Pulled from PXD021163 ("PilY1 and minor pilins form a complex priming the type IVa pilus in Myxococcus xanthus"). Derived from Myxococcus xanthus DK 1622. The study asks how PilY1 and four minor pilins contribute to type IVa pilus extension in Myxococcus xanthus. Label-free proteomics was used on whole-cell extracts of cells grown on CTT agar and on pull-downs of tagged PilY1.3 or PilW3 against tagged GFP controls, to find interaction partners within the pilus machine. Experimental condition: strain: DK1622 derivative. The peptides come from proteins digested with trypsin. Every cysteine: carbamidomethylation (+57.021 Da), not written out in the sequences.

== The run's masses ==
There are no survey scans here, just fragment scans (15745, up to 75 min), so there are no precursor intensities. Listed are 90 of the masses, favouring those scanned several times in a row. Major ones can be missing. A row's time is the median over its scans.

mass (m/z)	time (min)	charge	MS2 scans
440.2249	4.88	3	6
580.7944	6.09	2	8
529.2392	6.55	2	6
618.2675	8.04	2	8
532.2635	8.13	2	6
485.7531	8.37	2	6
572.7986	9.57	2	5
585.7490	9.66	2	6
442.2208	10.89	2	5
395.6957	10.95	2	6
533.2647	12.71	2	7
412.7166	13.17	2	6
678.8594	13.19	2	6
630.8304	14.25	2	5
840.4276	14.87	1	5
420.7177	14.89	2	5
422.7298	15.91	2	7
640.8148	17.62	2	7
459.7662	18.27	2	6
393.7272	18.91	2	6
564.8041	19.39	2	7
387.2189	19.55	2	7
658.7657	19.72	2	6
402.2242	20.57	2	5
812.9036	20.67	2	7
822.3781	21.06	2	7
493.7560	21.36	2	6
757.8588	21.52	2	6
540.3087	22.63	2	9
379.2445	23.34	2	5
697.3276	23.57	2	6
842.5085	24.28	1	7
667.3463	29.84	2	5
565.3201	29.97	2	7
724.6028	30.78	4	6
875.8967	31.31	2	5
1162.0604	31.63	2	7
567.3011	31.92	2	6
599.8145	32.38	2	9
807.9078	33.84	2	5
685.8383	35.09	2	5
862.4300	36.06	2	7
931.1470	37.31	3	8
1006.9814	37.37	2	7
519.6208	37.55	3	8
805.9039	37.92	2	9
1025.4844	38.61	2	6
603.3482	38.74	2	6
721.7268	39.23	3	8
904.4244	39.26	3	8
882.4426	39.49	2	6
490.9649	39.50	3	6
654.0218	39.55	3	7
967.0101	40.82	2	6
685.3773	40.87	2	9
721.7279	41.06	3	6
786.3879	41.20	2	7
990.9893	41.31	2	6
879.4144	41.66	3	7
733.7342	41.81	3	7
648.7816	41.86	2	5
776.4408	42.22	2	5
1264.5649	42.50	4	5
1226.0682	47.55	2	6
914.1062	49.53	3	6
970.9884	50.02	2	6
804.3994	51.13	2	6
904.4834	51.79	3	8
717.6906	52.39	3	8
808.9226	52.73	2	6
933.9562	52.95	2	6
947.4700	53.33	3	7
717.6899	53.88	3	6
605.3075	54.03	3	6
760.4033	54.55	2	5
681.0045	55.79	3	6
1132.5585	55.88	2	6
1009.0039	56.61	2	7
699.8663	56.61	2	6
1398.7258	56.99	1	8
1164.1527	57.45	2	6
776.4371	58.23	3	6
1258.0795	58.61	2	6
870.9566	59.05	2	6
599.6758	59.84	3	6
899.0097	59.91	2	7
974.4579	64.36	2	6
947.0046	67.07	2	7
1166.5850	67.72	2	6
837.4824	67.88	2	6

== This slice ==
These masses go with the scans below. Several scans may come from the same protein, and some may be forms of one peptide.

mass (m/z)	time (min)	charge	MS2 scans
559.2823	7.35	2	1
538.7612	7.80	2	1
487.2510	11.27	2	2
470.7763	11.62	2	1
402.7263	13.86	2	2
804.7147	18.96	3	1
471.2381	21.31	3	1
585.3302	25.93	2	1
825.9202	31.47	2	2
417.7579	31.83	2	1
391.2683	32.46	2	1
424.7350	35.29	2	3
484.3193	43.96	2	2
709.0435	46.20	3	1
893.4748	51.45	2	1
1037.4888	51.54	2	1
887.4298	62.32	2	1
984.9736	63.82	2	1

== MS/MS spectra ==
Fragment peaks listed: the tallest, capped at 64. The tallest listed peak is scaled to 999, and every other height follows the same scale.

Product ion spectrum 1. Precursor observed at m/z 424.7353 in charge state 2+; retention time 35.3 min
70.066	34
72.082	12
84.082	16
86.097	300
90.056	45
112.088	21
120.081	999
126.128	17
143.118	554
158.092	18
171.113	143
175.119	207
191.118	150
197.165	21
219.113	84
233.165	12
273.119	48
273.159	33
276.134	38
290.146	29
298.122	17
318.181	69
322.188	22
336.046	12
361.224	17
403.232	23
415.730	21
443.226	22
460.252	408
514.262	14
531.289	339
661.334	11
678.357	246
Candidates, best first: {"GLFAGIDR": "99%"}
Assignments: 175.119 y1; 290.146 y2; 403.232 y3; 460.252 y4; 531.289 y5; 678.357 y6; 171.113 b2; 318.181 b3; 158.092 y1-NH3; 273.119 y2-NH3; 443.226 y4-NH3; 514.262 y5-NH3; 661.334 y6-NH3; 143.118 a2; 415.730 precursor-H2O^2; 191.118 internal FA-CO; 219.113 internal FA; 276.134 internal FAG; 86.097 immonium L/I; 112.088 immonium R-NH3; 120.081 immonium F

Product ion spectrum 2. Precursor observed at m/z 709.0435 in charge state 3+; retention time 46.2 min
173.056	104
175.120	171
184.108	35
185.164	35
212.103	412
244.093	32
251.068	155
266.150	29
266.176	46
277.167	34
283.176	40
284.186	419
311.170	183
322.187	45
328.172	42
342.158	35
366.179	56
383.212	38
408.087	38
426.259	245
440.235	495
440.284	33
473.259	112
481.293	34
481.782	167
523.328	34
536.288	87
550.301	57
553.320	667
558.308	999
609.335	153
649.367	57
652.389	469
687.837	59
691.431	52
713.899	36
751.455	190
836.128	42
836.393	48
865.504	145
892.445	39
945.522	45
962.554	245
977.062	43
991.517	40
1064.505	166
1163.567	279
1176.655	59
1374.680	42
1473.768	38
Candidates, best first: {"GDGGEVLAHIDVPNVVIGAHR": "99%"}
Assignments: 175.120 y1; 383.212 y3; 440.235 y4; 553.320 y5; 277.167 y5^2; 652.389 y6; 751.455 y7; 865.504 y8; 962.554 y9; 481.782 y9^2; 1176.655 y11; 713.899 y13^2; 173.056 b2; 836.393 b9; 1064.505 b11; 1163.567 b12; 1374.680 b14; 687.837 b14^2; 536.288 y5-NH3; 945.522 y9-NH3; 184.108 internal PN-CO; 212.103 internal PN; 244.093 internal GGE; 311.170 internal VPN; 322.187 internal LAH; 366.179 internal HID; 523.328 internal PNVVI

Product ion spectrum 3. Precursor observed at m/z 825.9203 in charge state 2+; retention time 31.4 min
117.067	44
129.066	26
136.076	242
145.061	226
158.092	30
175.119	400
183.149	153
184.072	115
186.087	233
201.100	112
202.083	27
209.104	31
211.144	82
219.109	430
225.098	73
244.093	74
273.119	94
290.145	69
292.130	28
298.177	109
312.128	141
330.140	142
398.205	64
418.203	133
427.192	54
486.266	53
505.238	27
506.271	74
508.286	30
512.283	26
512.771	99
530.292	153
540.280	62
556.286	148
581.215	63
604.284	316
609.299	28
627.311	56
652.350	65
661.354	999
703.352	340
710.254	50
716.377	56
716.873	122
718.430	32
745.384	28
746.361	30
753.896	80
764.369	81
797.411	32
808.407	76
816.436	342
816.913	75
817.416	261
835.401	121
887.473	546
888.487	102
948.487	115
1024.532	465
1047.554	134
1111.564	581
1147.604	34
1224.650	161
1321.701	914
Candidates, best first: {"GSGQPLSHAIVWQDR": "99%"}
Assignments: 175.119 y1; 290.145 y2; 418.203 y3; 604.284 y4; 703.352 y5; 816.436 y6; 887.473 y7; 1024.532 y8; 512.771 y8^2; 1111.564 y9; 556.286 y9^2; 1224.650 y10; 1321.701 y11; 661.354 y11^2; 753.896 y13^2; 797.411 y14^2; 145.061 b2; 202.083 b3; 330.140 b4; 427.192 b5; 540.280 b6; 627.311 b7; 764.369 b8; 835.401 b9; 948.487 b10; 1047.554 b11; 158.092 y1-NH3; 273.119 y2-NH3; 652.350 y11-H2O^2; 716.377 y12-H2O^2; 716.873 y12-NH3^2; 745.384 y13-NH3^2; 184.072 b3-H2O; 312.128 b4-H2O; 609.299 b7-H2O; 746.361 b8-H2O; 117.067 a2; 512.283 a6; 816.913 precursor-H2O^2; 183.149 internal PL-CO; 186.087 internal GQ; 209.104 internal HA; 211.144 internal PL; 225.098 internal SH; 244.093 internal QD; 298.177 internal PLS; 506.271 internal PLSHA

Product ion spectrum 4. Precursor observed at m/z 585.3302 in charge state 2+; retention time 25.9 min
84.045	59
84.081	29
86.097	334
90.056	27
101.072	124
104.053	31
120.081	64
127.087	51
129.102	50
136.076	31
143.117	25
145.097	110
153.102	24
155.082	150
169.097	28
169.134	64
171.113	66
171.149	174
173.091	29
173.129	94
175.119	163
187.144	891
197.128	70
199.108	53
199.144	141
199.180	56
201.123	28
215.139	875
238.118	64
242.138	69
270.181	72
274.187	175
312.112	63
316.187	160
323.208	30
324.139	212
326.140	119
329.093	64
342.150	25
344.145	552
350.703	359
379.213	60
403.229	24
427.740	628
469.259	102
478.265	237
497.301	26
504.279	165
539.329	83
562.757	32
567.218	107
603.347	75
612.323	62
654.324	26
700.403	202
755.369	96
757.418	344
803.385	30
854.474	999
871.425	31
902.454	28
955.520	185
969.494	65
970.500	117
Candidates, best first: {"TLTPGPVTEVR": "99%"}
Assignments: 175.119 y1; 274.187 y2; 403.229 y3; 504.279 y4; 603.347 y5; 700.403 y6; 350.703 y6^2; 757.418 y7; 379.213 y7^2; 854.474 y8; 427.740 y8^2; 955.520 y9; 478.265 y9^2; 215.139 b2; 316.187 b3; 469.259 y9-H2O^2; 197.128 b2-H2O; 187.144 a2; 127.087 internal PG-CO; 155.082 internal PG; 171.113 internal TP-CO; 173.129 internal VT-CO; 199.108 internal TP; 201.123 internal VT; 84.045 immonium E-H2O; 86.097 immonium L/I

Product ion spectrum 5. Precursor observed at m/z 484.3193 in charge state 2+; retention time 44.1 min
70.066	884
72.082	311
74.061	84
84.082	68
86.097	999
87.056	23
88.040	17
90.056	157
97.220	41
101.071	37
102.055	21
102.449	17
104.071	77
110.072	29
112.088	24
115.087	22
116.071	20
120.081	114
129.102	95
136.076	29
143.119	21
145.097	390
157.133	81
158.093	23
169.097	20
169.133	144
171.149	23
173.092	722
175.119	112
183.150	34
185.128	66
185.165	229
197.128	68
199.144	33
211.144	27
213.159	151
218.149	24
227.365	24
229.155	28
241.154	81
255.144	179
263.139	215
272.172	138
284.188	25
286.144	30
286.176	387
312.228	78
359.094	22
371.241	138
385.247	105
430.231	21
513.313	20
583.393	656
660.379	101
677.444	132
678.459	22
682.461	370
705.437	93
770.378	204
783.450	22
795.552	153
Candidates, best first: {"TALVVLVPR": "99%"}
Assignments: 175.119 y1; 272.172 y2; 371.241 y3; 583.393 y5; 682.461 y6; 795.552 y7; 173.092 b2; 286.176 b3; 385.247 b4; 158.093 y1-NH3; 255.144 y2-NH3; 678.459 b7-H2O; 74.061 a1; 145.097 a2; 157.133 internal AL-CO; 169.133 internal VP-CO; 171.149 internal VV-CO; 185.128 internal AL; 185.165 internal LV-CO; 197.128 internal VP; 199.144 internal VV; 213.159 internal LV; 312.228 internal LVV; 70.066 immonium P; 72.082 immonium V; 86.097 immonium L/I; 112.088 immonium R-NH3

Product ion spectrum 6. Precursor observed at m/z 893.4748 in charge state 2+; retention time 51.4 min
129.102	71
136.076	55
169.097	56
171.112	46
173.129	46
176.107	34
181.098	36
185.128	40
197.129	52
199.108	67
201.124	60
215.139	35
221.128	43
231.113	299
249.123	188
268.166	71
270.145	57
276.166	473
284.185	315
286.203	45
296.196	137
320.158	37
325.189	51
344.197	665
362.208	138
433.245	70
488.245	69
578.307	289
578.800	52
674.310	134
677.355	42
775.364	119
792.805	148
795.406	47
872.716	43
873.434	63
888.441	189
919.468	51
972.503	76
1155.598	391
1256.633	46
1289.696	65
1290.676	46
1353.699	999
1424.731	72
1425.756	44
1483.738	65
Candidates, best first: {"FTLAPTPGILTGEPDTR": "99%"}
Assignments: 276.166 y2; 488.245 y4; 674.310 y6; 775.364 y7; 888.441 y8; 1155.598 y11; 578.307 y11^2; 1256.633 y12; 1353.699 y13; 677.355 y13^2; 1424.731 y14; 249.123 b2; 362.208 b3; 433.245 b4; 231.113 b2-H2O; 344.197 b3-H2O; 221.128 a2; 169.097 internal AP; 171.112 internal GI; 181.098 internal PT-H2O; 185.128 internal LA; 197.129 internal TL-H2O; 199.108 internal PT; 215.139 internal TL; 268.166 internal PGI; 270.145 internal APT

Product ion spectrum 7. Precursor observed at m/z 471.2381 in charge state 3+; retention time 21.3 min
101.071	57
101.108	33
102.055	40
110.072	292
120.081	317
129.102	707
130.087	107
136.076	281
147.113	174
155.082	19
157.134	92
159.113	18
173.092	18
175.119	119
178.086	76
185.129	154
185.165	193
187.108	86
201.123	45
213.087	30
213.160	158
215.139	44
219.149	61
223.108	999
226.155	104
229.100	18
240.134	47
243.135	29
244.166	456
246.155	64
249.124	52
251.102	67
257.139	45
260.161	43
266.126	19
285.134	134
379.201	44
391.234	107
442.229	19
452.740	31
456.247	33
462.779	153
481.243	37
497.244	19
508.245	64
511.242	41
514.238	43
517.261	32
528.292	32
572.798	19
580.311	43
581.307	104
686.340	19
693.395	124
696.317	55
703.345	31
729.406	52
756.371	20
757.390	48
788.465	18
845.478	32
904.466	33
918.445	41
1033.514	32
Candidates, best first: {"SYKEFTQHFPK": "99%"}
Assignments: 147.113 y1; 244.166 y2; 391.234 y3; 528.292 y4; 757.390 y6; 904.466 y7; 452.740 y7^2; 1033.514 y8; 517.261 y8^2; 581.307 y9^2; 442.229 y10^3; 251.102 b2; 379.201 b3; 508.245 b4; 511.242 b8^2; 129.102 y1-H2O; 130.087 y1-NH3; 226.155 y2-H2O; 572.798 y9-NH3^2; 223.108 a2; 249.124 internal FT; 257.139 internal HF-CO; 266.126 internal QH; 285.134 internal HF; 514.238 internal FTQH; 101.071 immonium Q; 101.108 immonium K; 102.055 immonium E; 110.072 immonium H; 120.081 immonium F; 136.076 immonium Y

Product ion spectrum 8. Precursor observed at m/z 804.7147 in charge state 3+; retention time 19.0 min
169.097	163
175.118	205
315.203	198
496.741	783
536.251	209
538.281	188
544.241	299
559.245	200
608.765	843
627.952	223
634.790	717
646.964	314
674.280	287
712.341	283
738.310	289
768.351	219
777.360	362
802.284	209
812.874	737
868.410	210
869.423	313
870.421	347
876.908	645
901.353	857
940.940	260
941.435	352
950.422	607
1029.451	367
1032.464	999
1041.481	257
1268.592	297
Candidates, best first: {"MMHGTDEVKPAAPTSAQQGGSVAAA": "90%"}
Assignments: 802.284 b7; 901.353 b8; 1029.451 b9; 1268.592 b12; 634.790 b12^2; 777.360 b15^2; 812.874 b16^2; 876.908 b17^2; 940.940 b18^2; 1041.481 b21^2; 768.351 b15-H2O^2; 1032.464 b21-H2O^2; 169.097 internal PA; 941.435 b18^2+i

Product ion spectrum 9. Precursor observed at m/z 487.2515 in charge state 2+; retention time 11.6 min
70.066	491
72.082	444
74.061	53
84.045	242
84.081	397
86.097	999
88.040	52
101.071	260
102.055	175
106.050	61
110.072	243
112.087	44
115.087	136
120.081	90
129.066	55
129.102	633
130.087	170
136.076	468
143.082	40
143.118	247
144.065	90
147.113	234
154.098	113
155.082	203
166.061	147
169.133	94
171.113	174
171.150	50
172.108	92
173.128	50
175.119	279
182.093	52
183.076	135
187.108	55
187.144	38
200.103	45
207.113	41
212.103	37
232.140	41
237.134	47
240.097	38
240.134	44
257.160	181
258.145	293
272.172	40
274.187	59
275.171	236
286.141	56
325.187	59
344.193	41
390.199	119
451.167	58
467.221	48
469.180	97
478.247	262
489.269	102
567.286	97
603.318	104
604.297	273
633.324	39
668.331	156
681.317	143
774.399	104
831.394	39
Candidates, best first: {"QAGLDVDQK": "99%"}
Assignments: 147.113 y1; 275.171 y2; 390.199 y3; 489.269 y4; 604.297 y5; 774.399 y7; 200.103 b2; 129.102 y1-H2O; 130.087 y1-NH3; 257.160 y2-H2O; 258.145 y2-NH3; 182.093 b2-H2O; 183.076 b2-NH3; 240.097 b3-NH3; 467.221 b5-H2O; 681.317 b7-H2O; 101.071 a1; 172.108 a2; 478.247 precursor-H2O^2; 129.066 internal AG; 143.118 internal GL-CO; 171.113 internal GL; 286.141 internal GLD; 72.082 immonium V; 84.045 immonium Q-NH3; 84.081 immonium K-NH3; 86.097 immonium L/I; 88.040 immonium D

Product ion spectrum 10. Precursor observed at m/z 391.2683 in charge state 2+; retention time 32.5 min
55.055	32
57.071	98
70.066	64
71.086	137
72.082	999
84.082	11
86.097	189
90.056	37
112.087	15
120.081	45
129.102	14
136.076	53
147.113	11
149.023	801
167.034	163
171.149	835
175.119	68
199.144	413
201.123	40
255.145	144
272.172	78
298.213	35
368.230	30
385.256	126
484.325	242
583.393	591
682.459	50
Candidates, best first: {"VVVVLPR": "99%"}
Assignments: 175.119 y1; 272.172 y2; 385.256 y3; 484.325 y4; 583.393 y5; 682.459 y6; 199.144 b2; 298.213 b3; 255.145 y2-NH3; 368.230 y3-NH3; 171.149 a2; 70.066 immonium P; 72.082 immonium V; 86.097 immonium L/I; 112.087 immonium R-NH3

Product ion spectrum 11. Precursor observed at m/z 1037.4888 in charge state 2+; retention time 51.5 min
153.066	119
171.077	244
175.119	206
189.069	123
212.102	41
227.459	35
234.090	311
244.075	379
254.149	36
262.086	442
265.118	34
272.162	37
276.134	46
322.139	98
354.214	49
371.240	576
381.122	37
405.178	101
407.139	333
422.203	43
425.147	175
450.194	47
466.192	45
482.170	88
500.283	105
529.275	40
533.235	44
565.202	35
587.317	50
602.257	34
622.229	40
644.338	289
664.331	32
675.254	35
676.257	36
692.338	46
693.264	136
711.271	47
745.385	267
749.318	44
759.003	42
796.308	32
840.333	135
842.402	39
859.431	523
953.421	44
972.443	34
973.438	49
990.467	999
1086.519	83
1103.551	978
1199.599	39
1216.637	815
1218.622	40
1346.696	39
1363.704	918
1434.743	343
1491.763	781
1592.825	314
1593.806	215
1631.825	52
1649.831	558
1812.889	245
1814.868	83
Candidates, best first: {"CTYGTGAFLLMNTGSEPVR": "99%"}
Assignments: 175.119 y1; 371.240 y3; 500.283 y4; 587.317 y5; 644.338 y6; 745.385 y7; 859.431 y8; 990.467 y9; 1103.551 y10; 1216.637 y11; 1363.704 y12; 1434.743 y13; 1491.763 y14; 1649.831 y16; 1812.889 y17; 262.086 b2; 425.147 b3; 482.170 b4; 711.271 b7; 354.214 y3-NH3; 842.402 y8-NH3; 973.438 y9-NH3; 1086.519 y10-NH3; 1199.599 y11-NH3; 1631.825 y16-H2O; 244.075 b2-H2O; 407.139 b3-H2O; 565.202 b5-H2O; 622.229 b6-H2O; 693.264 b7-H2O; 840.333 b8-H2O; 953.421 b9-H2O; 234.090 a2; 265.118 internal TY; 276.134 internal GAF; 322.139 internal TYG

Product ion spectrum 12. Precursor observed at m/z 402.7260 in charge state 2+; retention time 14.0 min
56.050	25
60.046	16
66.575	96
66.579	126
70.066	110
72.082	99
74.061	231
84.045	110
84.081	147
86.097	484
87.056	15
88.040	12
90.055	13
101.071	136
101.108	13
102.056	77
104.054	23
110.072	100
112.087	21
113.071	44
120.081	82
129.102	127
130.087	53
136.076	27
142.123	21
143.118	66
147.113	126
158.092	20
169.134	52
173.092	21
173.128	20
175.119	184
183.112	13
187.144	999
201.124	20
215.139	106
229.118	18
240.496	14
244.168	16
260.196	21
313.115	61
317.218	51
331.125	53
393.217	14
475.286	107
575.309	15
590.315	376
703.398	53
Candidates, best first: {"TLDGTGLK": "99%"}
Assignments: 147.113 y1; 260.196 y2; 317.218 y3; 475.286 y5; 590.315 y6; 703.398 y7; 215.139 b2; 129.102 y1-H2O; 130.087 y1-NH3; 201.124 y4-NH3^2; 74.061 a1; 187.144 a2; 229.118 internal LD; 331.125 internal DGTG; 84.081 immonium K-NH3; 86.097 immonium L/I; 88.040 immonium D; 101.108 immonium K

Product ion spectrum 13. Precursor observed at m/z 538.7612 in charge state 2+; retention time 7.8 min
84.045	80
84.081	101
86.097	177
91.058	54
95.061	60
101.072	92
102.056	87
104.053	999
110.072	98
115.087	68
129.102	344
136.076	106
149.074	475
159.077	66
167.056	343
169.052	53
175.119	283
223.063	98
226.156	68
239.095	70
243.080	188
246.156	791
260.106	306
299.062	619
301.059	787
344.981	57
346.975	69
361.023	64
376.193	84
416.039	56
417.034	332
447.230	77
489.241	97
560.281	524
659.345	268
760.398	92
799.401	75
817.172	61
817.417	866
Candidates, best first: {"MQGTVAAGDAR": "99%"}
Assignments: 175.119 y1; 246.156 y2; 489.241 y5; 560.281 y6; 659.345 y7; 760.398 y8; 817.417 y9; 260.106 b2; 799.401 y9-H2O; 243.080 b2-NH3; 159.077 internal GT; 84.045 immonium Q-NH3; 101.072 immonium Q; 104.053 immonium M

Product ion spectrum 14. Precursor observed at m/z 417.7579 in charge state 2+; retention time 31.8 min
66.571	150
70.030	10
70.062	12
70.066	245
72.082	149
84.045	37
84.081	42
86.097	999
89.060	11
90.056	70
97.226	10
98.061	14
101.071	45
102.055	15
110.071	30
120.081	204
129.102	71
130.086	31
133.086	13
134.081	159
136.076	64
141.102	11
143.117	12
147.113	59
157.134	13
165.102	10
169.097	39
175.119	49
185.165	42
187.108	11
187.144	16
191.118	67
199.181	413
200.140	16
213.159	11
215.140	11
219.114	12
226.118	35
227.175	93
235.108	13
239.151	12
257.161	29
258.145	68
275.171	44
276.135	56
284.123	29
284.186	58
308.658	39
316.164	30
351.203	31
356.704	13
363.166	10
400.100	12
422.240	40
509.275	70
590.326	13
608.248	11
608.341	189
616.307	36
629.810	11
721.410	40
Candidates, best first: {"LIVSFQK": "99%"}
Assignments: 147.113 y1; 275.171 y2; 422.240 y3; 509.275 y4; 608.341 y5; 227.175 b2; 129.102 y1-H2O; 130.086 y1-NH3; 257.161 y2-H2O; 258.145 y2-NH3; 590.326 y5-H2O; 199.181 a2; 169.097 internal VS-H2O; 185.165 internal IV-CO; 187.108 internal VS; 213.159 internal IV; 235.108 internal SF; 276.135 internal FQ; 363.166 internal SFQ; 72.082 immonium V; 84.045 immonium Q-NH3; 84.081 immonium K-NH3; 86.097 immonium L/I; 101.071 immonium Q; 120.081 immonium F

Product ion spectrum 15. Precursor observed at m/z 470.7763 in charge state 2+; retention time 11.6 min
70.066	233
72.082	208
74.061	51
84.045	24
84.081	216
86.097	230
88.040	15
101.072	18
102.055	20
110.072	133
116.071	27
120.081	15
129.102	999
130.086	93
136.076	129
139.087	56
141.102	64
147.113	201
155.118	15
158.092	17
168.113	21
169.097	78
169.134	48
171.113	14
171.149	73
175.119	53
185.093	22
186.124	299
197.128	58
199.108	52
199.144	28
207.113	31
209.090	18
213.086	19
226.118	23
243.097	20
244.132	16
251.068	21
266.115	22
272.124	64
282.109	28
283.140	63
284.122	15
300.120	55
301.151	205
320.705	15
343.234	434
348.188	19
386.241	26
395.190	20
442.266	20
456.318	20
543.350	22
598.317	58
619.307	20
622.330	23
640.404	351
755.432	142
Candidates, best first: {"GKDPSIPVK": "99%"}
Assignments: 147.113 y1; 343.234 y3; 456.318 y4; 543.350 y5; 640.404 y6; 320.705 y6^2; 755.432 y7; 442.266 y8^2; 186.124 b2; 301.151 b3; 598.317 b6; 348.188 b7^2; 129.102 y1-H2O; 130.086 y1-NH3; 168.113 b2-H2O; 169.097 b2-NH3; 283.140 b3-H2O; 284.122 b3-NH3; 169.134 internal PV-CO; 185.093 internal PS; 197.128 internal PV; 213.086 internal DP; 282.109 internal DPS-H2O; 300.120 internal DPS; 70.066 immonium P; 72.082 immonium V; 84.081 immonium K-NH3; 86.097 immonium L/I; 88.040 immonium D

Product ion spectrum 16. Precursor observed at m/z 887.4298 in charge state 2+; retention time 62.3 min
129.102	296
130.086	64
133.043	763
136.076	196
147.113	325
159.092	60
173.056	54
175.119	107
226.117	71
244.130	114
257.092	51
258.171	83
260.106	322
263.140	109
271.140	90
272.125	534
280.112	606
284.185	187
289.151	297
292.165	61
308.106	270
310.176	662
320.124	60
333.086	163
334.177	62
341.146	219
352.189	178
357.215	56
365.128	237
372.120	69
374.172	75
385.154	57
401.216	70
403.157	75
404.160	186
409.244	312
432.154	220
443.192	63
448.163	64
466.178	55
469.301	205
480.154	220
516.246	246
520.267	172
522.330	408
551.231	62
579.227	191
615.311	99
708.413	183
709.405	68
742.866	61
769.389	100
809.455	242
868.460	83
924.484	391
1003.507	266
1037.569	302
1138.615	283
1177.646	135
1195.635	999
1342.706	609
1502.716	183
Candidates, best first: {"GDVCFGTIDTWLVYK": "99%"}
Assignments: 147.113 y1; 310.176 y2; 409.244 y3; 522.330 y4; 708.413 y5; 809.455 y6; 924.484 y7; 1037.569 y8; 1138.615 y9; 1195.635 y10; 1342.706 y11; 173.056 b2; 272.125 b3; 432.154 b4; 579.227 b5; 129.102 y1-H2O; 130.086 y1-NH3; 292.165 y2-H2O; 742.866 y12-H2O^2; 244.130 a3; 404.160 a4; 551.231 a5; 260.106 internal VC; 263.140 internal VY; 280.112 internal CF-CO; 308.106 internal CF; 365.128 internal CFG; 401.216 internal TWL; 466.178 internal CFGT; 516.246 internal IDTW; 133.043 immonium C(cam); 136.076 immonium Y; 159.092 immonium W

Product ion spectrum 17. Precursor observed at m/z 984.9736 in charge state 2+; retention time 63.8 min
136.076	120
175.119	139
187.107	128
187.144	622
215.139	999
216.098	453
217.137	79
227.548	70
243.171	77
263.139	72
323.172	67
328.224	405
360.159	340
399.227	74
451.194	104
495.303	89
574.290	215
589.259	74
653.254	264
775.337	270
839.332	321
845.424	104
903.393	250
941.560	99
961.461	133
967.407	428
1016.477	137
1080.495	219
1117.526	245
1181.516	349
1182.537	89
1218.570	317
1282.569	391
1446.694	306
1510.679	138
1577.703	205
Candidates, best first: {"TLLMDLTTLQWSDEM[Oxidation]R": "99%"}
Assignments: 175.119 y1; 451.194 y3; 653.254 y5; 839.332 y6; 967.407 y7; 1080.495 y8; 1181.516 y9; 1282.569 y10; 1510.679 y12; 215.139 b2; 328.224 b3; 574.290 b5; 589.259 y5-CH4SO; 775.337 y6-CH4SO; 903.393 y7-CH4SO; 1016.477 y8-CH4SO; 1117.526 y9-CH4SO; 1218.570 y10-CH4SO; 187.144 a2; 360.159 internal LMD

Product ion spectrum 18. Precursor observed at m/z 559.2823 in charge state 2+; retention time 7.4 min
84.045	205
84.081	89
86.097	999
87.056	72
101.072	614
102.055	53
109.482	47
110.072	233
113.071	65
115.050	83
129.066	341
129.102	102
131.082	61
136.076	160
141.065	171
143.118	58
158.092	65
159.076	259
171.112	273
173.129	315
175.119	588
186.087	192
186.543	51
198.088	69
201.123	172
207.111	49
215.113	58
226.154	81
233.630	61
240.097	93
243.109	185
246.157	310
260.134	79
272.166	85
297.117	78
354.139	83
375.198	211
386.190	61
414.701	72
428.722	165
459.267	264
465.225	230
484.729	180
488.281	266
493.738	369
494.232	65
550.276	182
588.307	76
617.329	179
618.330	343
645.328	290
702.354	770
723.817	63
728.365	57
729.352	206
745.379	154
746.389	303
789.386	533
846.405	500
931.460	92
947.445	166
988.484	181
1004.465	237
Candidates, best first: {"LGTGSGGEGQVR": "99%"}
Assignments: 175.119 y1; 459.267 y4; 588.307 y5; 645.328 y6; 702.354 y7; 789.386 y8; 846.405 y9; 947.445 y10; 1004.465 y11; 171.112 b2; 158.092 y1-NH3; 386.190 y8-H2O^2; 414.701 y9-H2O^2; 465.225 y10-H2O^2; 493.738 y11-H2O^2; 494.232 y11-NH3^2; 143.118 a2; 550.276 precursor-H2O^2; 87.056 internal GG-CO; 115.050 internal GG; 131.082 internal GT-CO; 141.065 internal GT-H2O; 159.076 internal GT; 186.087 internal GQ; 84.045 immonium E-H2O; 86.097 immonium L/I; 101.072 immonium Q; 102.055 immonium E

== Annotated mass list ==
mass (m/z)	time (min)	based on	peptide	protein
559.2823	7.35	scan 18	LGTGSGGEGQVR	Lipoprotein (Q1D564)
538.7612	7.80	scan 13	MQGTVAAGDAR	Proton/peptide symporter family protein (Q1D947)
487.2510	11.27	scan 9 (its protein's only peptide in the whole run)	QAGLDVDQK	TIGR02265 family protein (Q1DCC1) (rests on one peptide)
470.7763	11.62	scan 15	GKDPSIPVK	Proton/peptide symporter family protein (Q1D947)
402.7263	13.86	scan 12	TLDGTGLK	Lipoprotein (Q1DFQ7)
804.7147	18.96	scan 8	MMHGTDEVKPAAPTSAQQGGSVAAA	Proton/peptide symporter family protein (Q1D947)
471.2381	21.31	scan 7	SYKEFTQHFPK	glpK
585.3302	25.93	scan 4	TLTPGPVTEVR	Right handed beta helix domain-containing protein (Q1DBT9)
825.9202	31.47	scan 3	GSGQPLSHAIVWQDR	glpK
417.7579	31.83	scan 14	LIVSFQK	arsenite-transporting ATPase (Q1D4F4)
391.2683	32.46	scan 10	VVVVLPR	Right handed beta helix domain-containing protein (Q1DBT9)
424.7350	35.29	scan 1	GLFAGIDR	glpK
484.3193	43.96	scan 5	TALVVLVPR	Right handed beta helix domain-containing protein (Q1DBT9)
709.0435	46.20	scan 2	GDGGEVLAHIDVPNVVIGAHR	Right handed beta helix domain-containing protein (Q1DBT9)
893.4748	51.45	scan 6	FTLAPTPGILTGEPDTR	Lipoprotein (Q1D564)
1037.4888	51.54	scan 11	CTYGTGAFLLMNTGSEPVR	glpK
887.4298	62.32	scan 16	GDVCFGTIDTWLVYK	glpK
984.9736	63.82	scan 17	TLLMDLTTLQWSDEM[Oxidation]R	glpK

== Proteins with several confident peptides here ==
- Scans 1, 3, 7, 11, 16 and 17: 6 peptides of Glycerol kinase (glpK, Q1CXI5). These scans cover residues 32-42, 93-107, 159-173, 190-205, 264-282 and 365-372 of its 496 residues.
- Scans 2, 4, 5 and 10: 4 peptides of Right handed beta helix domain-containing protein (MXAN_1632, Q1DBT9). These scans cover residues 86-103 and 146-175 of its 910 residues.
- Scans 6 and 18: 2 peptides of Lipoprotein (MXAN_4030, Q1D564). These scans cover residues 469-485 and 793-804 of its 871 residues.
- Scans 8, 13 and 15: 3 peptides of Proton/peptide symporter family protein (MXAN_2607, Q1D947). These scans cover residues 1-11, 308-316 and 438-462 of its 462 residues.